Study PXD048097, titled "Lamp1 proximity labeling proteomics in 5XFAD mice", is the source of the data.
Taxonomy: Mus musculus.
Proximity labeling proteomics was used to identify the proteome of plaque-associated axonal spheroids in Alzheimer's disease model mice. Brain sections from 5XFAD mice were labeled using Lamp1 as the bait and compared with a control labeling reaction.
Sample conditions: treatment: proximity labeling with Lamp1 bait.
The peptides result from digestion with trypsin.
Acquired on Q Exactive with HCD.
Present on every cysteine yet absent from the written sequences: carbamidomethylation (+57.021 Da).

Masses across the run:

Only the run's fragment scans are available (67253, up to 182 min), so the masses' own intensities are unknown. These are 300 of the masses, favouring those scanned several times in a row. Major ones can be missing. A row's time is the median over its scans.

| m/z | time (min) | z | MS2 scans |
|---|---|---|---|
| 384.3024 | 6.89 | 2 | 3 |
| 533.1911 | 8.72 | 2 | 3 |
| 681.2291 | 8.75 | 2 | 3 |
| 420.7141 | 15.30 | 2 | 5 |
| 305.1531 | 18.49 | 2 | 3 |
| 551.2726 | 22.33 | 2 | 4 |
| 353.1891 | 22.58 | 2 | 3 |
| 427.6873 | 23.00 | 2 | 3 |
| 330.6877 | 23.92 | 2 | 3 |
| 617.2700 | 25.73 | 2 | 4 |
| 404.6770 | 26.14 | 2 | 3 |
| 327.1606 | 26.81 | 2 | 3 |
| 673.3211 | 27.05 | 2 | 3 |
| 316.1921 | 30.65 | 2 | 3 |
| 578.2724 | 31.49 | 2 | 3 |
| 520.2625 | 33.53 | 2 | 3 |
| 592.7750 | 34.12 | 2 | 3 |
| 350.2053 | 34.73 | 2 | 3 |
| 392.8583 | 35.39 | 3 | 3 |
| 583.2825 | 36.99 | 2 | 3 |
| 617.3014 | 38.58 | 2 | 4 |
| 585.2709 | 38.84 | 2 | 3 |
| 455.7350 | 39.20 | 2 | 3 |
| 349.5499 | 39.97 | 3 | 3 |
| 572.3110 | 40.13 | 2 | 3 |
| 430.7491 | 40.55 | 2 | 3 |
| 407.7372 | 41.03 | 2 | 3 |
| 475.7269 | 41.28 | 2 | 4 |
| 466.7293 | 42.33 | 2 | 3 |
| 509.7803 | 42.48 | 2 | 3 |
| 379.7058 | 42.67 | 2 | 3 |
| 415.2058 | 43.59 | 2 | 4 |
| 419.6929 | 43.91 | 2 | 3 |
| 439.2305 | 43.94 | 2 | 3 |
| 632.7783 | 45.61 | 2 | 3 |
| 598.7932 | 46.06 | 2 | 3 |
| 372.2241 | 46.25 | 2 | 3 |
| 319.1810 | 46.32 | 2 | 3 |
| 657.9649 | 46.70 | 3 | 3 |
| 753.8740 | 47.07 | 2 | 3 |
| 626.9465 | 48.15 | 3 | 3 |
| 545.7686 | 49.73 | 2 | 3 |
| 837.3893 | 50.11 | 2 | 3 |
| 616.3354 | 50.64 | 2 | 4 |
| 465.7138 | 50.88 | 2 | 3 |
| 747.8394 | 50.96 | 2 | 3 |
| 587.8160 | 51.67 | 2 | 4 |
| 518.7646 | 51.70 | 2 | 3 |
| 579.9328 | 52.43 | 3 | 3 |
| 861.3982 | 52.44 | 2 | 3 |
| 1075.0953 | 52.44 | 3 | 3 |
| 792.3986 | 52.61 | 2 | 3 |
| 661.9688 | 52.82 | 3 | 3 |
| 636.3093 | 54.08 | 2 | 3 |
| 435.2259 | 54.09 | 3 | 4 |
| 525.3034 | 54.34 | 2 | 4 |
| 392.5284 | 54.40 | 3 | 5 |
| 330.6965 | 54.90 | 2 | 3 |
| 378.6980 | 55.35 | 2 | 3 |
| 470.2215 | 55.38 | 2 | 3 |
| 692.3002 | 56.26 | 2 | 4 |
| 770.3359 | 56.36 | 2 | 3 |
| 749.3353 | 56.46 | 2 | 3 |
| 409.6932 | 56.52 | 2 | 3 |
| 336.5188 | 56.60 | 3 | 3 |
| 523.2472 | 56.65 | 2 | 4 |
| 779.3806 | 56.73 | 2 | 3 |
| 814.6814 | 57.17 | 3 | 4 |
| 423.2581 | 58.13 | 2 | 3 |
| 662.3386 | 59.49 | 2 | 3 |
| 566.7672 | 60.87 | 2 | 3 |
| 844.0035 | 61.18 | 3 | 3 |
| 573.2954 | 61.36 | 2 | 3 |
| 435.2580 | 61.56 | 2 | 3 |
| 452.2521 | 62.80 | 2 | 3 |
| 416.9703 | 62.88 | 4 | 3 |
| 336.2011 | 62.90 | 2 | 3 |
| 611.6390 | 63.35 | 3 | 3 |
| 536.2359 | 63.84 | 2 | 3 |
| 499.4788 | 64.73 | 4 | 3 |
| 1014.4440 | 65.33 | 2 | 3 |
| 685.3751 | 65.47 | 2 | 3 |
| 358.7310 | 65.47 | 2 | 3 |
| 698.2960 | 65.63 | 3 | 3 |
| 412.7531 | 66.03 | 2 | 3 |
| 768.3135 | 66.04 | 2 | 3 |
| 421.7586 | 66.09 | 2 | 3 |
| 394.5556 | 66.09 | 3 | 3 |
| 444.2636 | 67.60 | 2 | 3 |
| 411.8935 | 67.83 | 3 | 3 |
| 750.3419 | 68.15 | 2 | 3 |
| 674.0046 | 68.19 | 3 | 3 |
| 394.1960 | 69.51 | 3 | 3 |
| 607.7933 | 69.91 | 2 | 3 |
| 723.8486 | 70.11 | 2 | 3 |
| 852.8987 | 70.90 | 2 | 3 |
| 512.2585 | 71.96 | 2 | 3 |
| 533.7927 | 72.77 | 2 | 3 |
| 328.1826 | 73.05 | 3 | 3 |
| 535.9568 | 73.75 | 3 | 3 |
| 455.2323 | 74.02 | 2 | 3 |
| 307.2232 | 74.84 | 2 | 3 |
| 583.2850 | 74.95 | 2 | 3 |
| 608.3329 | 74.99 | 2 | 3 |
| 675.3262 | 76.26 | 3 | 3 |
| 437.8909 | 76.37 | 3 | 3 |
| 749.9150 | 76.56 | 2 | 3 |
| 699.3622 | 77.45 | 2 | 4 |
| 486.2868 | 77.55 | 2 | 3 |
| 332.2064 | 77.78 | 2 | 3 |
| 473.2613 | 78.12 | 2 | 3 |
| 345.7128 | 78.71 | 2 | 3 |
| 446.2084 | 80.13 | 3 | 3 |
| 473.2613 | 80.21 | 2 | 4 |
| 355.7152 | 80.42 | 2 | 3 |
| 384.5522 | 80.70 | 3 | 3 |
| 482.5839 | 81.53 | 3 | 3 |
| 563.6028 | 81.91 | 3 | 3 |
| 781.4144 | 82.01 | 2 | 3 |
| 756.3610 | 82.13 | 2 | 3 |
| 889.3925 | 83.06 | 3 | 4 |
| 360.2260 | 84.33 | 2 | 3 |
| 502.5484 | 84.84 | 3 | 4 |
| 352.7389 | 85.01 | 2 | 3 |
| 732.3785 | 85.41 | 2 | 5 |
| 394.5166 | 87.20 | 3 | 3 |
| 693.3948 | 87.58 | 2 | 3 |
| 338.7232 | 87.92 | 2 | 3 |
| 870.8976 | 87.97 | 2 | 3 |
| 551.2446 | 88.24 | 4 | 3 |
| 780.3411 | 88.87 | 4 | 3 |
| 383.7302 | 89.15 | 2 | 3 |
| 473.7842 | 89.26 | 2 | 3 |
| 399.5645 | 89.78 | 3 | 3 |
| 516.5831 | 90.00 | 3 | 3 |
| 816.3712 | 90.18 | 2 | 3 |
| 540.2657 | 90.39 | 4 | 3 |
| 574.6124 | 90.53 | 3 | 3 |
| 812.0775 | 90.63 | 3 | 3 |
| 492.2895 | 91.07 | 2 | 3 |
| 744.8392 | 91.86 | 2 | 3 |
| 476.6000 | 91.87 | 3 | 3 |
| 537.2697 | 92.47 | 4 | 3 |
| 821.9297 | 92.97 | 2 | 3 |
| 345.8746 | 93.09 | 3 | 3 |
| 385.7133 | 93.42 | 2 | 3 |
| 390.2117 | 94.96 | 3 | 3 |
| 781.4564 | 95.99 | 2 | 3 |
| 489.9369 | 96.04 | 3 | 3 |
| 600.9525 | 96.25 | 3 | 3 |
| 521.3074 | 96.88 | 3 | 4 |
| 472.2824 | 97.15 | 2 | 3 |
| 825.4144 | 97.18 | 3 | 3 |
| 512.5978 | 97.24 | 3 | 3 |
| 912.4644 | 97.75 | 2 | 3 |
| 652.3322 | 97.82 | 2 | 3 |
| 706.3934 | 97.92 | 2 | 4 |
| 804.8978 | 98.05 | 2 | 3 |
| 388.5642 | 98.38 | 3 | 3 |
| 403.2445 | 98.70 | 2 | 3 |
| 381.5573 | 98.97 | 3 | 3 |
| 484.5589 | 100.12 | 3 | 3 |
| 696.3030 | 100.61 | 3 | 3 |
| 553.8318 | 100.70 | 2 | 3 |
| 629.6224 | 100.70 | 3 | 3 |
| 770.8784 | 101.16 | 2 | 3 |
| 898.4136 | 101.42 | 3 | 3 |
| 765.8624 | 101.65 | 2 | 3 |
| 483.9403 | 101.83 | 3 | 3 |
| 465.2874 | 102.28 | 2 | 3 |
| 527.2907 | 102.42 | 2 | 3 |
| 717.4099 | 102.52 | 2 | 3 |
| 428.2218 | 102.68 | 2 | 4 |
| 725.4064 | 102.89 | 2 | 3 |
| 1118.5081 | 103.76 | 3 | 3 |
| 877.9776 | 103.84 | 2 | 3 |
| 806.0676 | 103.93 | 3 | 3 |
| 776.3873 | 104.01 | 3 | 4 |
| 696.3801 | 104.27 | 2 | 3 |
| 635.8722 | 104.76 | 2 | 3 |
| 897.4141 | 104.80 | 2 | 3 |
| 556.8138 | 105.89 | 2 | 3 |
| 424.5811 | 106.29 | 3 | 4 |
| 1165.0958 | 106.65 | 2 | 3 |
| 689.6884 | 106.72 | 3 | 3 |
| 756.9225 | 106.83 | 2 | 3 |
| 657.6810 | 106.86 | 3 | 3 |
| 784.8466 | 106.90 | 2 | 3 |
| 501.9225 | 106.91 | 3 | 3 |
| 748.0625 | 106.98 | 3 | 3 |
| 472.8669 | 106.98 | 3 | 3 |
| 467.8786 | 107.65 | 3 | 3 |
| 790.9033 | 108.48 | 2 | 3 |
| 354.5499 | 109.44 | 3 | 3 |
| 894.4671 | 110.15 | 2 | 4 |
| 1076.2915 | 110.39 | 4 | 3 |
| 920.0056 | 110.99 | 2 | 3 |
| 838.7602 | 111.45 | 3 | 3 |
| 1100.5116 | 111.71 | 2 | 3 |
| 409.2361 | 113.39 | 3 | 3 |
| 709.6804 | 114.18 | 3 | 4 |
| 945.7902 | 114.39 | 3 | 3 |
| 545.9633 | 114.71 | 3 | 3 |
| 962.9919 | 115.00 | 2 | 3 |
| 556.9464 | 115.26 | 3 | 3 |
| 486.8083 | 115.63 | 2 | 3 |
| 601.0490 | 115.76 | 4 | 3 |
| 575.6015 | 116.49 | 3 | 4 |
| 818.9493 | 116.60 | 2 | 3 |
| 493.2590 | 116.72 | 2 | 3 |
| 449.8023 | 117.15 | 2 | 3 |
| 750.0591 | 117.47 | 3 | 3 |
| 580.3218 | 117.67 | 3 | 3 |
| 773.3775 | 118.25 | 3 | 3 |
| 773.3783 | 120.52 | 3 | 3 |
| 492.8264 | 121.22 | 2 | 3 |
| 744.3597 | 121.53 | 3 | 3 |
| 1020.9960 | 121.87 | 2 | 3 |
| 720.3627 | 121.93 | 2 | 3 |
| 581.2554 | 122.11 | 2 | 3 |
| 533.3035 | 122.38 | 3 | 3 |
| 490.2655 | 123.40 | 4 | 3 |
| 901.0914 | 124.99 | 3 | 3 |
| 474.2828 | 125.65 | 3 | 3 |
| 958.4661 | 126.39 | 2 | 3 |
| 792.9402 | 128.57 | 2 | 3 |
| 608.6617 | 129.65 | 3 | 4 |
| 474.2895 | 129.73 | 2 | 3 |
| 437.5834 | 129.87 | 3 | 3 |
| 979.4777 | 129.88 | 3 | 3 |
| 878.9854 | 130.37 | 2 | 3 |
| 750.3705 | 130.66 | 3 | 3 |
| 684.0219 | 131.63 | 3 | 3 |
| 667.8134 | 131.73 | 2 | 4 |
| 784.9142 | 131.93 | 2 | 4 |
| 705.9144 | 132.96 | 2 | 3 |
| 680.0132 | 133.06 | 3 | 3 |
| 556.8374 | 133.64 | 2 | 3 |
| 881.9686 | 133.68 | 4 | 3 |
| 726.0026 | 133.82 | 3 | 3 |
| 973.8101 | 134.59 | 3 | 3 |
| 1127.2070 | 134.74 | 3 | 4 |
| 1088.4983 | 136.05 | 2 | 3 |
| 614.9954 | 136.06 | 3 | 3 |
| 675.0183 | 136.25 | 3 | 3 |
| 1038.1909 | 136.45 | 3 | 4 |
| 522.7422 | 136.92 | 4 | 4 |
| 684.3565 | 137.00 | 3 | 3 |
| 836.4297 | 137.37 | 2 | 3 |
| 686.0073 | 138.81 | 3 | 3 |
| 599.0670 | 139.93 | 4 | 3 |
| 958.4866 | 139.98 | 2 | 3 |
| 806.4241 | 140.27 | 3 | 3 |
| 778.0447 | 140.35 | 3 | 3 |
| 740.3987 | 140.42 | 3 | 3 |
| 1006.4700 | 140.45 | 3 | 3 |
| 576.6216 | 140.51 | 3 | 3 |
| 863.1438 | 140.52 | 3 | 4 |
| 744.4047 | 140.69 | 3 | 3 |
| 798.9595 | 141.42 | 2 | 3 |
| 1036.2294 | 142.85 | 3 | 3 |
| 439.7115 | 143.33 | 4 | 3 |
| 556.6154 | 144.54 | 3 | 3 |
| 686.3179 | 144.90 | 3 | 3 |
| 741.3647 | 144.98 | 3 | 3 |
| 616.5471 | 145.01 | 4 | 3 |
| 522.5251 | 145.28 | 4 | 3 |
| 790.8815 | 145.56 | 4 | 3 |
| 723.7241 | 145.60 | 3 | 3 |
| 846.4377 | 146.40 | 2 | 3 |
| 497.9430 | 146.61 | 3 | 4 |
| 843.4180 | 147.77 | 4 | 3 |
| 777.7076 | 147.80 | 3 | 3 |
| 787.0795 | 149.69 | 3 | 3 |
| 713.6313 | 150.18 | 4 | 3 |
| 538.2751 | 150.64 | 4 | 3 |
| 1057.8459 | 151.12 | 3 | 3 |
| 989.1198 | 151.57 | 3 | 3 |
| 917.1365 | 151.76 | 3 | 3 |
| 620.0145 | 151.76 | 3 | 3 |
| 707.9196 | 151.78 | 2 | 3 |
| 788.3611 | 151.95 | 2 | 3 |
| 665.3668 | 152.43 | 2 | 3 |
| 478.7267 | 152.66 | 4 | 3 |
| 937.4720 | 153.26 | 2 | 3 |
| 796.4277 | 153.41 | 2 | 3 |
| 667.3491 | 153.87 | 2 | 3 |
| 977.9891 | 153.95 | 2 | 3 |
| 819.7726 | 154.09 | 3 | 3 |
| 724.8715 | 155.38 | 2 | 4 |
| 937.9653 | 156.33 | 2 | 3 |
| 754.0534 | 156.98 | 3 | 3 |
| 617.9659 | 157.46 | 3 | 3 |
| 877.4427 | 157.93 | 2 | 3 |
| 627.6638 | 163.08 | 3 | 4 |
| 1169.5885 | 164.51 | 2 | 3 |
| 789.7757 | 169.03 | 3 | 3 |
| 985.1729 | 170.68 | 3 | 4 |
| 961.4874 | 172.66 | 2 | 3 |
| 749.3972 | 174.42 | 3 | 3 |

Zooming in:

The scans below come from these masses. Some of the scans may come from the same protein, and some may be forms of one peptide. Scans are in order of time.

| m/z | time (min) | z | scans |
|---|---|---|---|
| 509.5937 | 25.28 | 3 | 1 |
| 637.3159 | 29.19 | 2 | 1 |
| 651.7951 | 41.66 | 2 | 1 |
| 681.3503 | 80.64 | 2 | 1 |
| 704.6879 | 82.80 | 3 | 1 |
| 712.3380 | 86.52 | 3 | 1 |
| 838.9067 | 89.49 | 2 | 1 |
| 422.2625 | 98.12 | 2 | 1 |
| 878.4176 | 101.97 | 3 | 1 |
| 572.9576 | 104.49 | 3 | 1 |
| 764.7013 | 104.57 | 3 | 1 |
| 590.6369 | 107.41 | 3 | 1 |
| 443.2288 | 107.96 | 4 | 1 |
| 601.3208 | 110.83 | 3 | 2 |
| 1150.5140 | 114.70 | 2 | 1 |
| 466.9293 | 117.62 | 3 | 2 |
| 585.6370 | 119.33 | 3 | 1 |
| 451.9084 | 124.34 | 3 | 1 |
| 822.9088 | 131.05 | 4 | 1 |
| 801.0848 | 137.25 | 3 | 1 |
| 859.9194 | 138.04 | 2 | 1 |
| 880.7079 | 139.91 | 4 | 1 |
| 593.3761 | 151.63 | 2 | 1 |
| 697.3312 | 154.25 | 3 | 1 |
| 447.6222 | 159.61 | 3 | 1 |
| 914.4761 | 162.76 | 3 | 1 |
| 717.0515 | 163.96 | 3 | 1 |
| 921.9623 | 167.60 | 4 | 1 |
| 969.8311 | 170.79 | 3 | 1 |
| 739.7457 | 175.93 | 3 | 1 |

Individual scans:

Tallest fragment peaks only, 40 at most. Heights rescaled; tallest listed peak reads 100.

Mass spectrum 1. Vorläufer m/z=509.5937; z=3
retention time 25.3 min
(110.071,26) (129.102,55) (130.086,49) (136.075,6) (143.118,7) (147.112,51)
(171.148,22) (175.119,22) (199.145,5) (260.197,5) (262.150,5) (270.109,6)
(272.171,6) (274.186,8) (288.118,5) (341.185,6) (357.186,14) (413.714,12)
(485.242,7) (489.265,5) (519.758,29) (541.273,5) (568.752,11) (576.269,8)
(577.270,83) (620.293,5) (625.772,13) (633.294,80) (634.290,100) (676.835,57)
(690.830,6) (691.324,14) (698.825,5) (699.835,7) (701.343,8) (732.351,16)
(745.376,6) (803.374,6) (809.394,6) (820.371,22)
Best candidate: RAEQQGRPDDNLK (prob. 0.99)
Protein: Adenylate kinase isoenzyme 5 (Ak5, Q920P5)
Peak assignments:
y1-H2O+	129.102
y1-NH3+	130.086
y1+	147.112
y2+	260.197
b3+	357.186
b7++	413.714
b4+	485.242
y4+	489.265
b9++	519.758
b10-NH3++	568.752
b10++	577.270
b11-NH3++	625.772
b11++	634.290
y12-H2O++	676.835
b12++	690.830
y6+	701.343
b7-NH3+	809.394

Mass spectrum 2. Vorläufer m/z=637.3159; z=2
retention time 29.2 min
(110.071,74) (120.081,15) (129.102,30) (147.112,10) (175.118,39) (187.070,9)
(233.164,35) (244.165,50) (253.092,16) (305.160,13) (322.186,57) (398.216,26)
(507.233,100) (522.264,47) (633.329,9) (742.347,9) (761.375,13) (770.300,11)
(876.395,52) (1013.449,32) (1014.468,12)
Best candidate: FIHDQTSSNPK (prob. 0.90)
Protein: Tricarboxylate transport protein, mitochondrial (Slc25a1, Q8JZU2)
Peak assignments:
immonium H	110.071
immonium F	120.081
y1-H2O+	129.102
y1+	147.112
a2+	233.164
y2+	244.165
int. HD	253.092
b3+	398.216
y9++	507.233
b6+	742.347
y7+	761.375
y8+	876.395
y9+	1013.449

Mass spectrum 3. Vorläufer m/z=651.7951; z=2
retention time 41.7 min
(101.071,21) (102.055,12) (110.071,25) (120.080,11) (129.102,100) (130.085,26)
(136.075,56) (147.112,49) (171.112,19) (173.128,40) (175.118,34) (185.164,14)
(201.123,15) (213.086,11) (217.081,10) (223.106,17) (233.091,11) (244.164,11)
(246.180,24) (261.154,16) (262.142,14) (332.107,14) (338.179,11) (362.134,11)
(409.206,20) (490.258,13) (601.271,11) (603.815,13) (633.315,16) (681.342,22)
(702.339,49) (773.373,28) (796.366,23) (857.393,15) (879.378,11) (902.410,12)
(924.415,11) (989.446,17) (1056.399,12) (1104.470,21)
Best candidate: TPDSEAPDVESR (prob. 0.99)
Protein: Protein phosphatase 1 regulatory subunit 21 (Ppp1r21, Q3TDD9)
Peak assignments:
immonium E	102.055
a2+	171.112
y1+	175.118
int. DSE	332.107
y4+	490.258
y11++	601.271
y6+	702.339
y7+	773.373
y8+	902.410
y9+	989.446
y10+	1104.470

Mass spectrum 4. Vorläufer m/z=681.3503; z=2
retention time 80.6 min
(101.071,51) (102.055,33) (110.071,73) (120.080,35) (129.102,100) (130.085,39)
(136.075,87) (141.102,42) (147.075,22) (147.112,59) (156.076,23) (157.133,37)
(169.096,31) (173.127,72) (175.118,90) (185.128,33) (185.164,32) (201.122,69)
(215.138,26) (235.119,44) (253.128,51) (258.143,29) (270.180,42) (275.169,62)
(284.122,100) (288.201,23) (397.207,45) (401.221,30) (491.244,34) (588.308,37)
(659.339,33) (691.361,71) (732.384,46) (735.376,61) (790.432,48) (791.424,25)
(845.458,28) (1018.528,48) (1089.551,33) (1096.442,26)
Best candidate: SSPADLVTVTDQK isolated at M+1 (prob. 0.90)
Protein: Inositol-1-monophosphatase (Impa1, Q924B0)
Peak assignments:
immonium Q	101.071
y1-H2O+	129.102
y1-NH3+	130.085
a2+	147.075
y1+	147.112
y2-NH3+	258.143
y2+	275.169
int. PAD	284.122
int. PADL	397.207
y4+	491.244
y6+	691.361
y7+	790.432
y9+	1018.528

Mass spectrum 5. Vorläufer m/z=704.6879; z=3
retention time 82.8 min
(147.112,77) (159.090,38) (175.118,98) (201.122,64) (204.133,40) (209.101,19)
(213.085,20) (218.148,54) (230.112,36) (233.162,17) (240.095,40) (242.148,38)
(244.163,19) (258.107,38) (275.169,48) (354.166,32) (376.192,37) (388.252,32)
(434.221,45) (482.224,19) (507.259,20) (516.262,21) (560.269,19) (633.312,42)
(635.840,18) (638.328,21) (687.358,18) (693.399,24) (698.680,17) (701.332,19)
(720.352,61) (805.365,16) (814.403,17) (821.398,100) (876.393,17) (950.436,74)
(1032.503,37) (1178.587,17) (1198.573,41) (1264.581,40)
Best candidate: QELQVLHSNLETSAQSEAK (prob. 0.99)
Protein: Huntingtin-interacting protein 1 (Hip1, Q8VD75)
Peak assignments:
y1+	147.112
y2-NH3+	201.122
y4-NH3++	209.101
y2+	218.148
a2+	230.112
b2-H2O+	240.095
int. LQ	242.148
b2+	258.107
b3-NH3+	354.166
y4+	434.221
b4-NH3+	482.224
b9-H2O++	516.262
y6+	633.312
b6-H2O+	693.399
parent-H2O+++	698.680
y13++	701.332
y7+	720.352
y8+	821.398
y9+	950.436
b9-NH3+	1032.503
y12+	1264.581

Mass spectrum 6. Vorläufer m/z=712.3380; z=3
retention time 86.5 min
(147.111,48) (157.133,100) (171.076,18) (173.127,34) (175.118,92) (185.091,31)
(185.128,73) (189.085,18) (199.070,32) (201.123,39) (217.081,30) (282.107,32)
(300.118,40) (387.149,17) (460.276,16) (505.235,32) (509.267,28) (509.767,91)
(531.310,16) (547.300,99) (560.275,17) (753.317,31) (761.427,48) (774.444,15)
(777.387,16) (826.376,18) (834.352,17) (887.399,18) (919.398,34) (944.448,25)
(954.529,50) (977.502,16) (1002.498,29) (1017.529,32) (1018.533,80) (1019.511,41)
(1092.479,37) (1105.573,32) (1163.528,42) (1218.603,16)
Best candidate: EVHGISM[Oxidation]M[Oxidation]PGSSETLPAGFR (prob. 0.90)
Protein: Liprin-alpha-2 (Ppfia2, Q8BSS9)
Peak assignments:
y1+	175.118
a2+	201.123
y5+	547.300
y7+	761.427
y9+	977.502
y12+	1218.603

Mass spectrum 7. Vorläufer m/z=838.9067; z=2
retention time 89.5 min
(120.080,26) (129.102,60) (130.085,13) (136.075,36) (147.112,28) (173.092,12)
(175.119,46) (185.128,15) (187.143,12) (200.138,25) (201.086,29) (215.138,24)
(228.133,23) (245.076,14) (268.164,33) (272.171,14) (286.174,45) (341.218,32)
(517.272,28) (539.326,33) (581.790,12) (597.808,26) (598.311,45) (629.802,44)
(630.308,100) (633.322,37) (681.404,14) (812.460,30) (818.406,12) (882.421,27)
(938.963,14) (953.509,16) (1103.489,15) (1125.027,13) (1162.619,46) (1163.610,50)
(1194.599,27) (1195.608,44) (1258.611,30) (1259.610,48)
Best candidate: not identified

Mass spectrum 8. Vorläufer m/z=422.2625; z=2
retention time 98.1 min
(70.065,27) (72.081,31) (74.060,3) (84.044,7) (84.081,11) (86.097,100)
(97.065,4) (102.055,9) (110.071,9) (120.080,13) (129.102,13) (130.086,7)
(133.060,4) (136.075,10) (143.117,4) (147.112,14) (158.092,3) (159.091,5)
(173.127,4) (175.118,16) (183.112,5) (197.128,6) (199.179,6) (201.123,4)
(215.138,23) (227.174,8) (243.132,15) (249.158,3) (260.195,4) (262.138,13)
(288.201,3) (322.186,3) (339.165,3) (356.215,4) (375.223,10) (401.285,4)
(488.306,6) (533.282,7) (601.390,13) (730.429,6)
Best candidate: LELLIDK (prob. 0.98)
Protein: Vesicle-associated membrane protein 7 (Vamp7, P70280)
Peak assignments:
immonium E-H2O	84.044
immonium K-NH3	84.081
immonium L/I	86.097
immonium E	102.055
y1-H2O+	129.102
y1-NH3+	130.086
y1+	147.112
int. LL-CO	199.179
a2+	215.138
int. LL	227.174
b2+	243.132
y2+	262.138
b3+	356.215
y3+	375.223
y4+	488.306
y5+	601.390
y6+	730.429

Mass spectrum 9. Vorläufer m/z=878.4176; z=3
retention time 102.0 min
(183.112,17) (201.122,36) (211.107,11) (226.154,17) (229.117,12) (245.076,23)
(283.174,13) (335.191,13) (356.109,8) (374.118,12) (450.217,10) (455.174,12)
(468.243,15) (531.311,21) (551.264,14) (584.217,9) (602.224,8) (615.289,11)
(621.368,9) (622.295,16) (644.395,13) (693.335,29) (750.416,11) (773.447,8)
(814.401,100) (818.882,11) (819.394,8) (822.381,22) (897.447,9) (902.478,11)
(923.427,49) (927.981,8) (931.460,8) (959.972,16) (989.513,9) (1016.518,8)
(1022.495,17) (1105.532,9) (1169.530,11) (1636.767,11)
Best candidate: EVEDELGPKPQLEM[Oxidation]VTEAATDTSK (prob. 0.99)
Protein: Lon protease homolog, mitochondrial (Lonp1, Q8CGK3)
Peak assignments:
a2+	201.122
b2-H2O+	211.107
int. PK	226.154
b2+	229.117
int. ED	245.076
int. GPK	283.174
y3+	335.191
int. EDE-H2O	356.109
int. EDE	374.118
y4+	450.217
b4-H2O+	455.174
int. PQLE	468.243
y5+	551.264
b5-H2O+	584.217
b5+	602.224
y6+	622.295
y7+	693.335
y15++	818.882
y8+	822.381
y9+	923.427
y17++	931.460
y18++	959.972
y19++	1016.518
y10+	1022.495
y11-CH4SO+	1105.532
y11+	1169.530
y15+	1636.767

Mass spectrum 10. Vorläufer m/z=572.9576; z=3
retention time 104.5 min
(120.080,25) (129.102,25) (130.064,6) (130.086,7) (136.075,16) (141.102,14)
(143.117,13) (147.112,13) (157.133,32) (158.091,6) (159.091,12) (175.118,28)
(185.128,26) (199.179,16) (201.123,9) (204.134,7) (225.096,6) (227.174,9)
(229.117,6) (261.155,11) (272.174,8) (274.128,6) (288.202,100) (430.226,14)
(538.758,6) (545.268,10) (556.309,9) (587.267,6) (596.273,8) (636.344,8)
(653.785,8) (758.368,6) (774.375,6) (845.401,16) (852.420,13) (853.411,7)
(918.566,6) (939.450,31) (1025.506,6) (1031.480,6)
Best candidate: LALLDN[Deamidated]HSSEFNVTR (prob. 0.99)
Protein: Lon protease homolog, mitochondrial (Lonp1, Q8CGK3)
Peak assignments:
immonium F	120.080
a2+	157.133
y1-NH3+	158.091
y1+	175.118
b2+	185.128
y9++	538.758
y10-H2O++	587.267
y10++	596.273
y5+	636.344
y11++	653.785
y7+	852.420
y8+	939.450

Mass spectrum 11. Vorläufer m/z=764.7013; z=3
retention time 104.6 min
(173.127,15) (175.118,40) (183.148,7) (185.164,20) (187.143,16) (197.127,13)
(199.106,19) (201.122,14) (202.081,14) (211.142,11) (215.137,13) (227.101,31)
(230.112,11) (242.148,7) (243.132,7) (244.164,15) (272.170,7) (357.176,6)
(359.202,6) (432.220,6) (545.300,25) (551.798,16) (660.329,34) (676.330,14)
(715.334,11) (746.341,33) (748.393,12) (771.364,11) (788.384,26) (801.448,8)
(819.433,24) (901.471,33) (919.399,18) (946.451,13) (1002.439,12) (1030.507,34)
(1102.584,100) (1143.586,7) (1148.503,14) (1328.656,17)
Best candidate: AAM[Oxidation]TEHYVTQLELQDLQER isolated at M+1 (prob. 0.95)
Protein: Nesprin-1 (Syne1, Q6ZWR6)
Peak assignments:
y1+	175.118
int. LQD	357.176
y3+	432.220
y4+	545.300
y5+	660.329
y6-NH3+	771.364
y6+	788.384
y7+	901.471
b8+	919.399
b9-H2O+	1002.439
y8+	1030.507
y9+	1143.586
b10+	1148.503

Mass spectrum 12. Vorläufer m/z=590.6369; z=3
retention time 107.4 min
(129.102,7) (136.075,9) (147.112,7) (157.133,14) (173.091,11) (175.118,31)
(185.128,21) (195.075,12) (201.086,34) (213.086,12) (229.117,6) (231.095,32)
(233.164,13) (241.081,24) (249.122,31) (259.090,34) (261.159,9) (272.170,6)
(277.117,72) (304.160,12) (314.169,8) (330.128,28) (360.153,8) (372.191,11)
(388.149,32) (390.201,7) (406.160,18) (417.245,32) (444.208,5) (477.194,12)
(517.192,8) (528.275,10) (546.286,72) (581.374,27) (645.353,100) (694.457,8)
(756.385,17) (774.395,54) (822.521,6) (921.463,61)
Best candidate: AGHQLQHDLFFDTLK (prob. 0.60) / none of these (prob. 0.40)
Protein: Glycine dehydrogenase (decarboxylating), mitochondrial (Gldc, Q91W43), if the peptide is right
Peak assignments:
y1-H2O+	129.102
y1+	147.112
b8++	444.208

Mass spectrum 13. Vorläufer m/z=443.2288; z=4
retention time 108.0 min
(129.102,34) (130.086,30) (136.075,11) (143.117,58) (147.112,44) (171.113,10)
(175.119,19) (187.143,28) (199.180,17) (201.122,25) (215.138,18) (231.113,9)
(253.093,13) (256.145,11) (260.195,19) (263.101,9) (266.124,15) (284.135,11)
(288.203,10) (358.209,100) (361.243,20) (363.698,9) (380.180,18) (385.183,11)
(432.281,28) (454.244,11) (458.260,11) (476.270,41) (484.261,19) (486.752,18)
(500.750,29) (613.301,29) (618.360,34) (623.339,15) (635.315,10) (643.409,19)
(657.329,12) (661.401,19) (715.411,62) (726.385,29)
Best candidate: AGHQLQHDLFFDTLK (prob. 0.99)
Protein: Glycine dehydrogenase (decarboxylating), mitochondrial (Gldc, Q91W43)
Peak assignments:
y1-H2O+	129.102
y1-NH3+	130.086
y1+	147.112
y2+	260.195
b3+	266.124
y3+	361.243
y4-H2O+	458.260
y4+	476.270
b9++	500.750
y5+	623.339
Probably co-isolated: GLPWTLAK, charge 2, m/z 443.26; its peaks: b2+ 171.113, y4+ 432.281, b4+ 454.244, y5+ 618.360, y6+ 715.411

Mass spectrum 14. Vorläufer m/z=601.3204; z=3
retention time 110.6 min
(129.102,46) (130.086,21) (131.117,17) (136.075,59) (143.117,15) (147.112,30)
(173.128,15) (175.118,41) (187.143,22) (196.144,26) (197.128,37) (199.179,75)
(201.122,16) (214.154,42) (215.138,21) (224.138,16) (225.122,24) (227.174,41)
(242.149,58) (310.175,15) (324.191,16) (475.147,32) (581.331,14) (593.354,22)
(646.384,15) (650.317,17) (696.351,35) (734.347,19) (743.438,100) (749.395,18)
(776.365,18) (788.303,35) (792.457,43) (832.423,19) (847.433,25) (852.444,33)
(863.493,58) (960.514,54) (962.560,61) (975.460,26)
Best candidate: IIASSPDM[Oxidation]DLPTVSALR (prob. 0.75) / none of these (prob. 0.25)
Protein: Pyrroline-5-carboxylate reductase 2 (Pycr2, Q922Q4), if the peptide is right
Peak assignments:
y1+	175.118
a2+	199.179
b2+	227.174
int. PDM[Oxidation]D	475.147
y6+	646.384
y7+	743.438

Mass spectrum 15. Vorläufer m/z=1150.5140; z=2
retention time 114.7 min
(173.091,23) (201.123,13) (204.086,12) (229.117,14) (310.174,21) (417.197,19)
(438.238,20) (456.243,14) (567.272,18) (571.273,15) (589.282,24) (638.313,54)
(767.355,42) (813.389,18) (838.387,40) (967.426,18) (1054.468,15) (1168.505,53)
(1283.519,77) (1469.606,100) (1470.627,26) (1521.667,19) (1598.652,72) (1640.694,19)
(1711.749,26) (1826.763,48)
Best candidate: TATSLDLEWDNSEAEAQEYK (prob. 0.99)
Protein: Tenascin-R (Tnr, Q8BYI9)
Peak assignments:
b2+	173.091
int. SL	201.123
int. LD	229.117
y2+	310.174
int. TSLD	417.197
b5-H2O+	456.243
y4+	567.272
b6-H2O+	571.273
b6+	589.282
y5+	638.313
y6+	767.355
b8-H2O+	813.389
y7+	838.387
y8+	967.426
y9+	1054.468
y10+	1168.505
y11+	1283.519
y12+	1469.606
y13+	1598.652
y14+	1711.749
y15+	1826.763

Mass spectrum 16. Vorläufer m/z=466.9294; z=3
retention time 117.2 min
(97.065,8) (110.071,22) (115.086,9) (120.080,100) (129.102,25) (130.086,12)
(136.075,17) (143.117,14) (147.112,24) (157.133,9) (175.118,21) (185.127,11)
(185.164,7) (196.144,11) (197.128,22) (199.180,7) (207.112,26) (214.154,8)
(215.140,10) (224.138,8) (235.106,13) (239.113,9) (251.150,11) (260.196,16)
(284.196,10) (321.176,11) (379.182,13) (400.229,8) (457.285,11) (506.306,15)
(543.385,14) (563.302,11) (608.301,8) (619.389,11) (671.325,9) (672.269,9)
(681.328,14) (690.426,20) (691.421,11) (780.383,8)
Best candidate: FDTHGNLAALVLK (prob. 0.90)
Protein: Protein dispatched homolog 2 (Disp2, Q8CIP5)
Peak assignments:
immonium H	110.071
immonium F	120.080
y1-H2O+	129.102
y1-NH3+	130.086
y1+	147.112
a2+	235.106
y2+	260.196
int. ALV	284.196
y5+	543.385
b6+	672.269

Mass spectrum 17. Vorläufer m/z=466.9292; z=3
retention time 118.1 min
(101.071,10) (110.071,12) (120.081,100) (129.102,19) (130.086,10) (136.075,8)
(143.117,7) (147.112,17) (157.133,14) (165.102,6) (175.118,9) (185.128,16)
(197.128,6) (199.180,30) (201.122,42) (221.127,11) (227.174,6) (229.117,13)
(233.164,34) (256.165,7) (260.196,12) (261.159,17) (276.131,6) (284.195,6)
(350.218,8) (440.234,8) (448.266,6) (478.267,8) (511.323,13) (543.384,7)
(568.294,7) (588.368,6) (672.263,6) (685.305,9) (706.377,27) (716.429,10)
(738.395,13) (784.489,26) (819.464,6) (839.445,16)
Same precursor as scan 16. Recurring here: scan 16's b6+, y1+, y2+ and y5+.
Best candidate: FDTHGNLAALVLK (prob. 0.90)
Protein: Protein dispatched homolog 2 (Disp2, Q8CIP5)
Peak assignments:
immonium H	110.071
immonium F	120.081
y1-H2O+	129.102
y1-NH3+	130.086
y1+	147.112
int. LAA	256.165
y2+	260.196
int. ALV	284.195
y5+	543.384
b6+	672.263
Probably co-isolated: LFIALTGLQHAGR, charge 3, m/z 466.27; its peaks: y1+ 175.118, b2+ 261.159, y4+ 440.234, y5+ 568.294, b7+ 716.429, y8+ 839.445

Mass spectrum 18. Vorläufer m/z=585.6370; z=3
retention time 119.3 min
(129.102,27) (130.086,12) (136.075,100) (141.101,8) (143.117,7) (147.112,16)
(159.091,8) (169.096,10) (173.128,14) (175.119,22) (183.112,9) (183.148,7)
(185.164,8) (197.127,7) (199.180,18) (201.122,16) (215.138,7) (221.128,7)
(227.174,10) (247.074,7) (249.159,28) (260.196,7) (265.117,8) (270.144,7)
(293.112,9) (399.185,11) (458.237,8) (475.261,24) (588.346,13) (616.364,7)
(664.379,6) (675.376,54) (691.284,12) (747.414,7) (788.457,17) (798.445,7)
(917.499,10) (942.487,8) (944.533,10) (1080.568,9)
Best candidate: LYPATEYEISLNSVR (prob. 0.99)
Protein: Tenascin-R (Tnr, Q8BYI9)
Peak assignments:
immonium Y	136.075
int. PA-CO	141.101
int. PA	169.096
int. IS-CO	173.128
y1+	175.119
int. IS-H2O	183.112
int. IS	201.122
a2+	249.159
int. EY-CO	265.117
int. PAT	270.144
int. EY	293.112
int. PATE	399.185
y4-NH3+	458.237
y4+	475.261
y5+	588.346
y6+	675.376
y7+	788.457
y8+	917.499
y9+	1080.568

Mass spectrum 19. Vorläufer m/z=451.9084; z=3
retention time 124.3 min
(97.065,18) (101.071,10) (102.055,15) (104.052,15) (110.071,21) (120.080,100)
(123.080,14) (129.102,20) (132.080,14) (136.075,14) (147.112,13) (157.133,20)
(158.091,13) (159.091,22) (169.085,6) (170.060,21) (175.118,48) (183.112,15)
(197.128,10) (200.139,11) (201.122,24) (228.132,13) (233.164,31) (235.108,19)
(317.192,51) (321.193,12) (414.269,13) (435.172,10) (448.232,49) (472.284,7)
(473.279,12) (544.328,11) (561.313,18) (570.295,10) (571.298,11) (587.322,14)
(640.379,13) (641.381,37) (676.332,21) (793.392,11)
Best candidate: WQHLLDLMAAR (prob. 0.99)
Protein: Nesprin-1 (Syne1, Q6ZWR6)
Peak assignments:
immonium Q	101.071
immonium M	104.052
immonium H	110.071
y1-NH3+	158.091
immonium W	159.091
y1+	175.118
y3+	317.192
b3-NH3+	435.172
y4+	448.232
y5+	561.313
y6+	676.332
b6+	793.392

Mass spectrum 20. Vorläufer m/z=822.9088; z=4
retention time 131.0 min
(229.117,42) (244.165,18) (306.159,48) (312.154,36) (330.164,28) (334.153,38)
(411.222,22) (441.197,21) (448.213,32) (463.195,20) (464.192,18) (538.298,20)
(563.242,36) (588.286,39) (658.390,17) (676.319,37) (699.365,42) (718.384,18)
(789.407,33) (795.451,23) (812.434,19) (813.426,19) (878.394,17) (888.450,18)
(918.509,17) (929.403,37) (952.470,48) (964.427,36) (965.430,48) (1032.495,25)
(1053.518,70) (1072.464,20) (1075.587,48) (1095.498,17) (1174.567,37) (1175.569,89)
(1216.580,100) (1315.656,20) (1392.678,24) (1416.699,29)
Best candidate: AFLM[Oxidation]EQDPENDFLVTSHIHLHVPEGATPK (prob. 0.60) / none of these (prob. 0.40)
Protein: Lon protease homolog, mitochondrial (Lonp1, Q8CGK3), if the peptide is right
Peak assignments:
y2+	244.165
y7+	699.365
y15++	812.434
y22+++	813.426
y17++	918.509

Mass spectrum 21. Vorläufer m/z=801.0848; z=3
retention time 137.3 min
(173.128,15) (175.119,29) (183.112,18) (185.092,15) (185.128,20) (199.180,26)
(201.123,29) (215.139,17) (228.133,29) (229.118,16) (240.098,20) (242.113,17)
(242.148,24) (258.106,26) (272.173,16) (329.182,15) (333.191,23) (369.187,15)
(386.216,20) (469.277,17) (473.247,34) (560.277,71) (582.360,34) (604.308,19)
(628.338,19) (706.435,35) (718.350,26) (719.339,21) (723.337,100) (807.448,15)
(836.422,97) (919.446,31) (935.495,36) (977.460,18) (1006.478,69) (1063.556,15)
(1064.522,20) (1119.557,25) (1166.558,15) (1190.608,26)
Best candidate: LLQNILEQEQEQVLYSSPNR (prob. 0.99)
Protein: Nesprin-1 (Syne1, Q6ZWR6)
Peak assignments:
y1+	175.119
int. SP	185.092
a2+	199.180
int. NI	228.133
int. EQ-H2O	240.098
int. LQ	242.148
int. EQ	258.106
y3-NH3+	369.187
y3+	386.216
b4+	469.277
y4+	473.247
y5+	560.277
b5+	582.360
y6+	723.337
b7-NH3+	807.448
y7+	836.422
y8+	935.495
y9+	1063.556
Probably co-isolated: LAVEALSSLDGDLSGR, charge 2, m/z 801.92; its peaks: b2+ 185.128, y6+ 604.308, y9+ 919.446, y10+ 1006.478, y11+ 1119.557, y12+ 1190.608

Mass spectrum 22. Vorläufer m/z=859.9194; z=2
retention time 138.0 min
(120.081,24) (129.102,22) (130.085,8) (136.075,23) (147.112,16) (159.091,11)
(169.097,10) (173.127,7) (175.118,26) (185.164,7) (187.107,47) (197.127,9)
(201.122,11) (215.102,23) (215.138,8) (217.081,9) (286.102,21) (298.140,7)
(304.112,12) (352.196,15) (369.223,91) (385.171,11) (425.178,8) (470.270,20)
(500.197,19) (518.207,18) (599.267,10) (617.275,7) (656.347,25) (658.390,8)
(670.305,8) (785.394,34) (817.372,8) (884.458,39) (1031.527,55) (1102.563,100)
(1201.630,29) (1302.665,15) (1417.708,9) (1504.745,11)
Best candidate: DVSDTVAFVEWTPPR (prob. 0.99)
Protein: Tenascin-R (Tnr, Q8BYI9)
Peak assignments:
immonium F	120.081
immonium W	159.091
int. TV-CO	173.127
y1+	175.118
a2+	187.107
int. TV	201.122
b2+	215.102
int. DT	217.081
int. SDT-H2O	286.102
int. SDT	304.112
y3-NH3+	352.196
y3+	369.223
y4+	470.270
b5-H2O+	500.197
b5+	518.207
b6-H2O+	599.267
b6+	617.275
y5+	656.347
b7-H2O+	670.305
y6+	785.394
b8-H2O+	817.372
y7+	884.458
y8+	1031.527
y9+	1102.563
y10+	1201.630
y12+	1417.708
y13+	1504.745

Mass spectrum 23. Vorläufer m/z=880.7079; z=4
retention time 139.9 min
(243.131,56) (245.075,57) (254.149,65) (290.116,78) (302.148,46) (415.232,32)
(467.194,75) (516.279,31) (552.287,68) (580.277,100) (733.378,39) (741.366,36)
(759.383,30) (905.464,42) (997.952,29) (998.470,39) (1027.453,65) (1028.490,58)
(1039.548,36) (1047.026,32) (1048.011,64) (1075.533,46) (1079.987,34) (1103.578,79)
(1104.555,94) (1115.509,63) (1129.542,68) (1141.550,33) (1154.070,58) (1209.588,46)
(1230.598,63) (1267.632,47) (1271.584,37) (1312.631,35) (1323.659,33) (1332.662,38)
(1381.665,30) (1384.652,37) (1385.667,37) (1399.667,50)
Best candidate: LLTGSSEAVQVQVDNLQNLHDELEKQEGGLQK (prob. 0.60) / none of these (prob. 0.40)
Protein: Nesprin-1 (Syne1, Q6ZWR6), if the peptide is right
Peak assignments:
b8-H2O+	741.366
b8+	759.383
y18++	1047.026
y19++	1104.555
y20++	1154.070
y21-NH3++	1209.588
y22++	1267.632
Probably co-isolated: SMAASGNLGHTPFLDEL, charge 2, m/z 880.42; its peaks: b3+ 290.116, b11+ 1027.453, y9+ 1028.490, b14+ 1384.652, y13+ 1399.667

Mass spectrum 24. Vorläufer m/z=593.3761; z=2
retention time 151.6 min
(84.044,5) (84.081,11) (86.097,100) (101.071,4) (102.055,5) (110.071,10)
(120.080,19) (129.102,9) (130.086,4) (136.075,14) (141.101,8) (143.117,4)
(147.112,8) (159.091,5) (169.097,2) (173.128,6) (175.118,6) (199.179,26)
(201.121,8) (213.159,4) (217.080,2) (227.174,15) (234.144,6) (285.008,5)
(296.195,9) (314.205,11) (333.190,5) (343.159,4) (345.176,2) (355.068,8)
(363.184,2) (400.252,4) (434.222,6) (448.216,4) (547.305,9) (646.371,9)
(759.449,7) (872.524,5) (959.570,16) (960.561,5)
Best candidate: LLSLLVLAESK (prob. 0.99)
Protein: Nesprin-1 (Syne1, Q6ZWR6)
Peak assignments:
immonium E-H2O	84.044
immonium K-NH3	84.081
immonium L/I	86.097
immonium E	102.055
y1-H2O+	129.102
y1-NH3+	130.086
y1+	147.112
int. LS-CO	173.128
a2+	199.179
int. LS	201.121
int. LV	213.159
int. ES	217.080
b2+	227.174
y2+	234.144
b3-H2O+	296.195
b3+	314.205
y3-H2O+	345.176
y3+	363.184
y4+	434.222
y5+	547.305
y6+	646.371
y7+	759.449
y9+	959.570

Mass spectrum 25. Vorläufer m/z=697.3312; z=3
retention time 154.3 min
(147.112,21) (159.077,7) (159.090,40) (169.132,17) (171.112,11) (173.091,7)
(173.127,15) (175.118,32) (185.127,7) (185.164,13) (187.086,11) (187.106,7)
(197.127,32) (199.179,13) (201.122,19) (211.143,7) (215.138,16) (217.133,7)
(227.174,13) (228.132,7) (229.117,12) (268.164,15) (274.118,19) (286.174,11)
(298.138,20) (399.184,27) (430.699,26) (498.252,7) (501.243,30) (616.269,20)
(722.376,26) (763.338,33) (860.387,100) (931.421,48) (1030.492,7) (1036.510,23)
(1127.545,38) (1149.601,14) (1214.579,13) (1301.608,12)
Best candidate: DSLTVSWSSPVAPFDYYR (prob. 0.99)
Protein: Tenascin-R (Tnr, Q8BYI9)
Peak assignments:
immonium W	159.090
int. PV-CO	169.132
int. VA	171.112
int. SL-CO	173.127
y1+	175.118
int. VS	187.106
int. PV	197.127
int. SL	201.122
int. LT	215.138
int. PVA	268.164
int. SW	274.118
b3-H2O+	298.138
b4-H2O+	399.184
y6++	430.699
b5-H2O+	498.252
y3+	501.243
y4+	616.269
y5+	763.338
y6+	860.387
y7+	931.421
y8+	1030.492
y9+	1127.545
y10+	1214.579
y11+	1301.608

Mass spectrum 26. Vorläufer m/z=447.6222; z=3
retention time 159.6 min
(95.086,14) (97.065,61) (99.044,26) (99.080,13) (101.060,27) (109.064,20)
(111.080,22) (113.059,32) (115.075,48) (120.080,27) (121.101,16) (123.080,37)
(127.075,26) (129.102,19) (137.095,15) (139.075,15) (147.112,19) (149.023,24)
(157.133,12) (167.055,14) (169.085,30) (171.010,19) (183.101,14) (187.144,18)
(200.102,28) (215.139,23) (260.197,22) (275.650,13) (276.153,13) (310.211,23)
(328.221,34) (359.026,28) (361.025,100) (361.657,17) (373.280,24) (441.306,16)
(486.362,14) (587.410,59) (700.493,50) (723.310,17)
Best candidate: AQLSAAVLTLLIK (prob. 0.99)
Protein: Lon protease homolog, mitochondrial (Lonp1, Q8CGK3)
Peak assignments:
y1-H2O+	129.102
y1+	147.112
y3++	187.144
b2+	200.102
y2+	260.197
int. LTL-H2O	310.211
int. LTL	328.221
y3+	373.280
int. LTLL	441.306
y4+	486.362
y5+	587.410
y6+	700.493

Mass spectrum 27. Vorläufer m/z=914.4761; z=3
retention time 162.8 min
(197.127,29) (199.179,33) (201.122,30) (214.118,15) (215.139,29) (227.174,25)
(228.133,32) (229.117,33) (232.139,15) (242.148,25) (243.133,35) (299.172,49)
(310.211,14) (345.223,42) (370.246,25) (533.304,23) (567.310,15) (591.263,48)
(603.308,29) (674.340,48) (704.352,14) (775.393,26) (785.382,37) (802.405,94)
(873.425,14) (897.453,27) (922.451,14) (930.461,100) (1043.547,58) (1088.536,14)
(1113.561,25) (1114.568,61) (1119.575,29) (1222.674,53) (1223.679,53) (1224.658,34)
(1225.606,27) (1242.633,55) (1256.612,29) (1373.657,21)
Best candidate: LANVFEQPIVEQMQAIQQAEEGLR (prob. 0.90)
Protein: Nesprin-1 (Syne1, Q6ZWR6)
Peak assignments:
int. VE-CO	201.122
int. NV	214.118
int. VE	229.117
int. IQ	242.148
b3+	299.172
int. PIV	310.211
y3+	345.223
int. PIVEQ	567.310
y5+	603.308
b6+	674.340
b7-NH3+	785.382
b7+	802.405
y8+	930.461
y9+	1043.547
y10+	1114.568
y11-NH3+	1225.606
y11+	1242.633
y12+	1373.657

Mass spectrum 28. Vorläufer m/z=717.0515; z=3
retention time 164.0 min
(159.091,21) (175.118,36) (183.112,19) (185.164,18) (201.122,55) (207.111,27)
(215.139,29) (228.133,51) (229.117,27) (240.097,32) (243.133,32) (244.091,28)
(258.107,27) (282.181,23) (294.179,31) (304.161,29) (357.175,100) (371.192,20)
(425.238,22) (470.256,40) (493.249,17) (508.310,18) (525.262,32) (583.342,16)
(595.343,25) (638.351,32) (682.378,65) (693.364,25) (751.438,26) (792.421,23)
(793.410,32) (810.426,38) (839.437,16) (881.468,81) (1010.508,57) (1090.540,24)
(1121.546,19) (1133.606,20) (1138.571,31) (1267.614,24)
Best candidate: INEILSVLEQEAQSSTLFK (prob. 0.99)
Protein: Nesprin-1 (Syne1, Q6ZWR6)
Peak assignments:
int. LS-H2O	183.112
int. LS	201.122
int. TL	215.139
b2+	228.133
int. EQ-H2O	240.097
int. EI	243.133
int. NE	244.091
int. EQ	258.107
y2+	294.179
b3+	357.175
int. LEQ	371.192
b4+	470.256
y4+	508.310
b5+	583.342
y5+	595.343
y6+	682.378
b7-H2O+	751.438
y7-H2O+	792.421
y7-NH3+	793.410
y7+	810.426
y8+	881.468
y9+	1010.508
y10-NH3+	1121.546
y10+	1138.571
y11+	1267.614

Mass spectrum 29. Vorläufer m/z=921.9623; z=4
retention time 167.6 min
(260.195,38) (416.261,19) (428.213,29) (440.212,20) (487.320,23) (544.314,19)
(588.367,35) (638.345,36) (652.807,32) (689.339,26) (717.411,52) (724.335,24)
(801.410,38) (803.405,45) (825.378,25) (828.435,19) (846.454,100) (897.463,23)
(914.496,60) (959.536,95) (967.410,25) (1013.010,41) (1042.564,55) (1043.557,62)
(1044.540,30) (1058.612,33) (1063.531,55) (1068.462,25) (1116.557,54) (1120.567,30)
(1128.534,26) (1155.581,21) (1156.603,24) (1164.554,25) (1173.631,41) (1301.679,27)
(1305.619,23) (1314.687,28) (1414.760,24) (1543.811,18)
Best candidate: VVDNPIYLSDMGAALTGAESHELQDVLEETNILK (prob. 0.99)
Protein: Lon protease homolog, mitochondrial (Lonp1, Q8CGK3)
Peak assignments:
y2+	260.195
b4+	428.213
int. DNPI	440.212
y4+	487.320
y5+	588.367
b6+	638.345
y6+	717.411
b7+	801.410
y7-H2O+	828.435
y7+	846.454
b8-NH3+	897.463
b8+	914.496
y8+	959.536
y18++	1013.010
y9+	1058.612
y19++	1063.531
b10+	1116.557
y21++	1155.581
y10-NH3+	1156.603
y10+	1173.631
y11+	1301.679
y12+	1414.760
y13+	1543.811

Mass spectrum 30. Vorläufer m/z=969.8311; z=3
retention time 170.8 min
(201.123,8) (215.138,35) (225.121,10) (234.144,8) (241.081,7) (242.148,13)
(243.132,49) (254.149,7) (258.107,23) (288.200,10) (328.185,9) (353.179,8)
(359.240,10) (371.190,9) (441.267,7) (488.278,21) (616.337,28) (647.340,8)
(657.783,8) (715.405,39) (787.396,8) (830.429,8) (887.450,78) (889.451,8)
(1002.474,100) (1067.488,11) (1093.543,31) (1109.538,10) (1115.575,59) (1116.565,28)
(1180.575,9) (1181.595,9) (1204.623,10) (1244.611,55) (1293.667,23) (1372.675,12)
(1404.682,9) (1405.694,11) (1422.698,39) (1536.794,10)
Best candidate: ELISADLEHTLAELQELDGDVQEALR (prob. 0.90)
Protein: Nesprin-1 (Syne1, Q6ZWR6)
Peak assignments:
int. IS	201.123
a2+	215.138
b2-H2O+	225.121
int. LQ	242.148
b2+	243.132
int. QE	258.107
y2+	288.200
int. ELQ-H2O	353.179
y3+	359.240
int. ELQ	371.190
y4+	488.278
y5+	616.337
b12++	647.340
y6+	715.405
y7+	830.429
y8+	887.450
y9+	1002.474
b10+	1109.538
y10+	1115.575
b11-H2O+	1204.623
y11+	1244.611
b12+	1293.667
y12+	1372.675
b13-H2O+	1404.682
b13-H2O+ isotope	1405.694
b13+	1422.698

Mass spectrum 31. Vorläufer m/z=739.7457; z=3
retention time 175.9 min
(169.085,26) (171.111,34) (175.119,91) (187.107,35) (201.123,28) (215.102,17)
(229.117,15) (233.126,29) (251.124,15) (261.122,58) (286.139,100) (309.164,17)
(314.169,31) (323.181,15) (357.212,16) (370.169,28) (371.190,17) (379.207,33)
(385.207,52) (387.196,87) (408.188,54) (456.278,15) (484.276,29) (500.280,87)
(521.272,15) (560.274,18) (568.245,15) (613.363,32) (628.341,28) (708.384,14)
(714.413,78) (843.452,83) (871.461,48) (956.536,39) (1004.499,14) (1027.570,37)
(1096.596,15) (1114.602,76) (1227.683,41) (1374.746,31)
Best candidate: GIDVVVPYFISALETILPDR (prob. 0.99)
Protein: Ral GTPase-activating protein subunit beta (Ralgapb, Q8BQZ4)
Peak assignments:
b2+	171.111
y1+	175.119
int. DV-CO	187.107
int. IS	201.123
int. DV	215.102
int. ID	229.117
int. PY-CO	233.126
int. PY	261.122
b3+	286.139
int. DVV	314.169
a4+	357.212
y3-NH3+	370.169
b4+	385.207
y3+	387.196
int. PYF	408.188
a5+	456.278
b5+	484.276
y4+	500.280
int. PYFI	521.272
y5+	613.363
y6+	714.413
b8+	843.452
y8+	956.536
y9+	1027.570
y10-H2O+	1096.596
y10+	1114.602
y11+	1227.683
b13+	1374.746

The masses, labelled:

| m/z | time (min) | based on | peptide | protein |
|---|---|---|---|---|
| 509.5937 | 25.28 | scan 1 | RAEQQGRPDDNLK | Ak5 |
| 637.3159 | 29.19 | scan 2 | FIHDQTSSNPK | Slc25a1 |
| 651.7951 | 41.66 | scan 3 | TPDSEAPDVESR | Ppp1r21 |
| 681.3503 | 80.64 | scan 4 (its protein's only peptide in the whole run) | SSPADLVTVTDQK isolated at M+1 | Impa1 (rests on one peptide) |
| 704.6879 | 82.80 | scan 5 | QELQVLHSNLETSAQSEAK | Hip1 |
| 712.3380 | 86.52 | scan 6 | EVHGISM[Oxidation]M[Oxidation]PGSSETLPAGFR | Ppfia2 |
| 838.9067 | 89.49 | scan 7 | no label | - |
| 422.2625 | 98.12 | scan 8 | LELLIDK | Vamp7 |
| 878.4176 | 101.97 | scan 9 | EVEDELGPKPQLEM[Oxidation]VTEAATDTSK | Lonp1 |
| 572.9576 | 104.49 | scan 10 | LALLDN[Deamidated]HSSEFNVTR | Lonp1 |
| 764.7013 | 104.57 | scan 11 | AAM[Oxidation]TEHYVTQLELQDLQER isolated at M+1 | Syne1 |
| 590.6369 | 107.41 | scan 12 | AGHQLQHDLFFDTLK (uncertain) | Gldc, if the peptide is right |
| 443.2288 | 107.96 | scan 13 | AGHQLQHDLFFDTLK | Gldc |
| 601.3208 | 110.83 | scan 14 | IIASSPDM[Oxidation]DLPTVSALR (uncertain) | Pycr2, if the peptide is right |
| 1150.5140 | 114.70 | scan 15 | TATSLDLEWDNSEAEAQEYK | Tnr |
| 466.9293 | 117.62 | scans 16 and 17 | FDTHGNLAALVLK | Disp2 |
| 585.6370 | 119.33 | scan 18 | LYPATEYEISLNSVR | Tnr |
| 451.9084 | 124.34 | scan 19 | WQHLLDLMAAR | Syne1 |
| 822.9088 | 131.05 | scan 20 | AFLM[Oxidation]EQDPENDFLVTSHIHLHVPEGATPK (uncertain) | Lonp1, if the peptide is right |
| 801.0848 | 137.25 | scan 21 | LLQNILEQEQEQVLYSSPNR | Syne1 |
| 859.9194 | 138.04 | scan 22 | DVSDTVAFVEWTPPR | Tnr |
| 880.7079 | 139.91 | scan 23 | LLTGSSEAVQVQVDNLQNLHDELEKQEGGLQK (uncertain) | Syne1, if the peptide is right |
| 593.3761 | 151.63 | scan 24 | LLSLLVLAESK | Syne1 |
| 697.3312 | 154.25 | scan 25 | DSLTVSWSSPVAPFDYYR | Tnr |
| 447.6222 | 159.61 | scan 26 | AQLSAAVLTLLIK | Lonp1 |
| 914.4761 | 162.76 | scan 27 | LANVFEQPIVEQMQAIQQAEEGLR | Syne1 |
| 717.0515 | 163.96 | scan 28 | INEILSVLEQEAQSSTLFK | Syne1 |
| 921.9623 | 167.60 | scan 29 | VVDNPIYLSDMGAALTGAESHELQDVLEETNILK | Lonp1 |
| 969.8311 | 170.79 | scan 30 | ELISADLEHTLAELQELDGDVQEALR | Syne1 |
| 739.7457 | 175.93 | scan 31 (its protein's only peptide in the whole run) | GIDVVVPYFISALETILPDR | Ralgapb (rests on one peptide) |

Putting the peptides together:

- Scans 9, 10, 26 and 29: 4 peptides of Lon protease homolog, mitochondrial (Lonp1, Q8CGK3). These scans cover residues 234-257, 313-346, 434-448 and 678-690 of its 949 residues. Scan 20 may belong here too.
- Scans 11, 19, 21, 24, 27, 28 and 30: 7 peptides of Nesprin-1 (Syne1, Q6ZWR6). These scans cover residues 512-522, 834-852, 3452-3470, 4955-4980, 6315-6334, 6514-6537 and 7869-7879 of its 8799 residues. Scan 23 may belong here too.
- Scans 15, 18, 22 and 25: 4 peptides of Tenascin-R (Tnr, Q8BYI9). These scans cover residues 514-528, 606-625, 878-895 and 923-937 of its 1358 residues.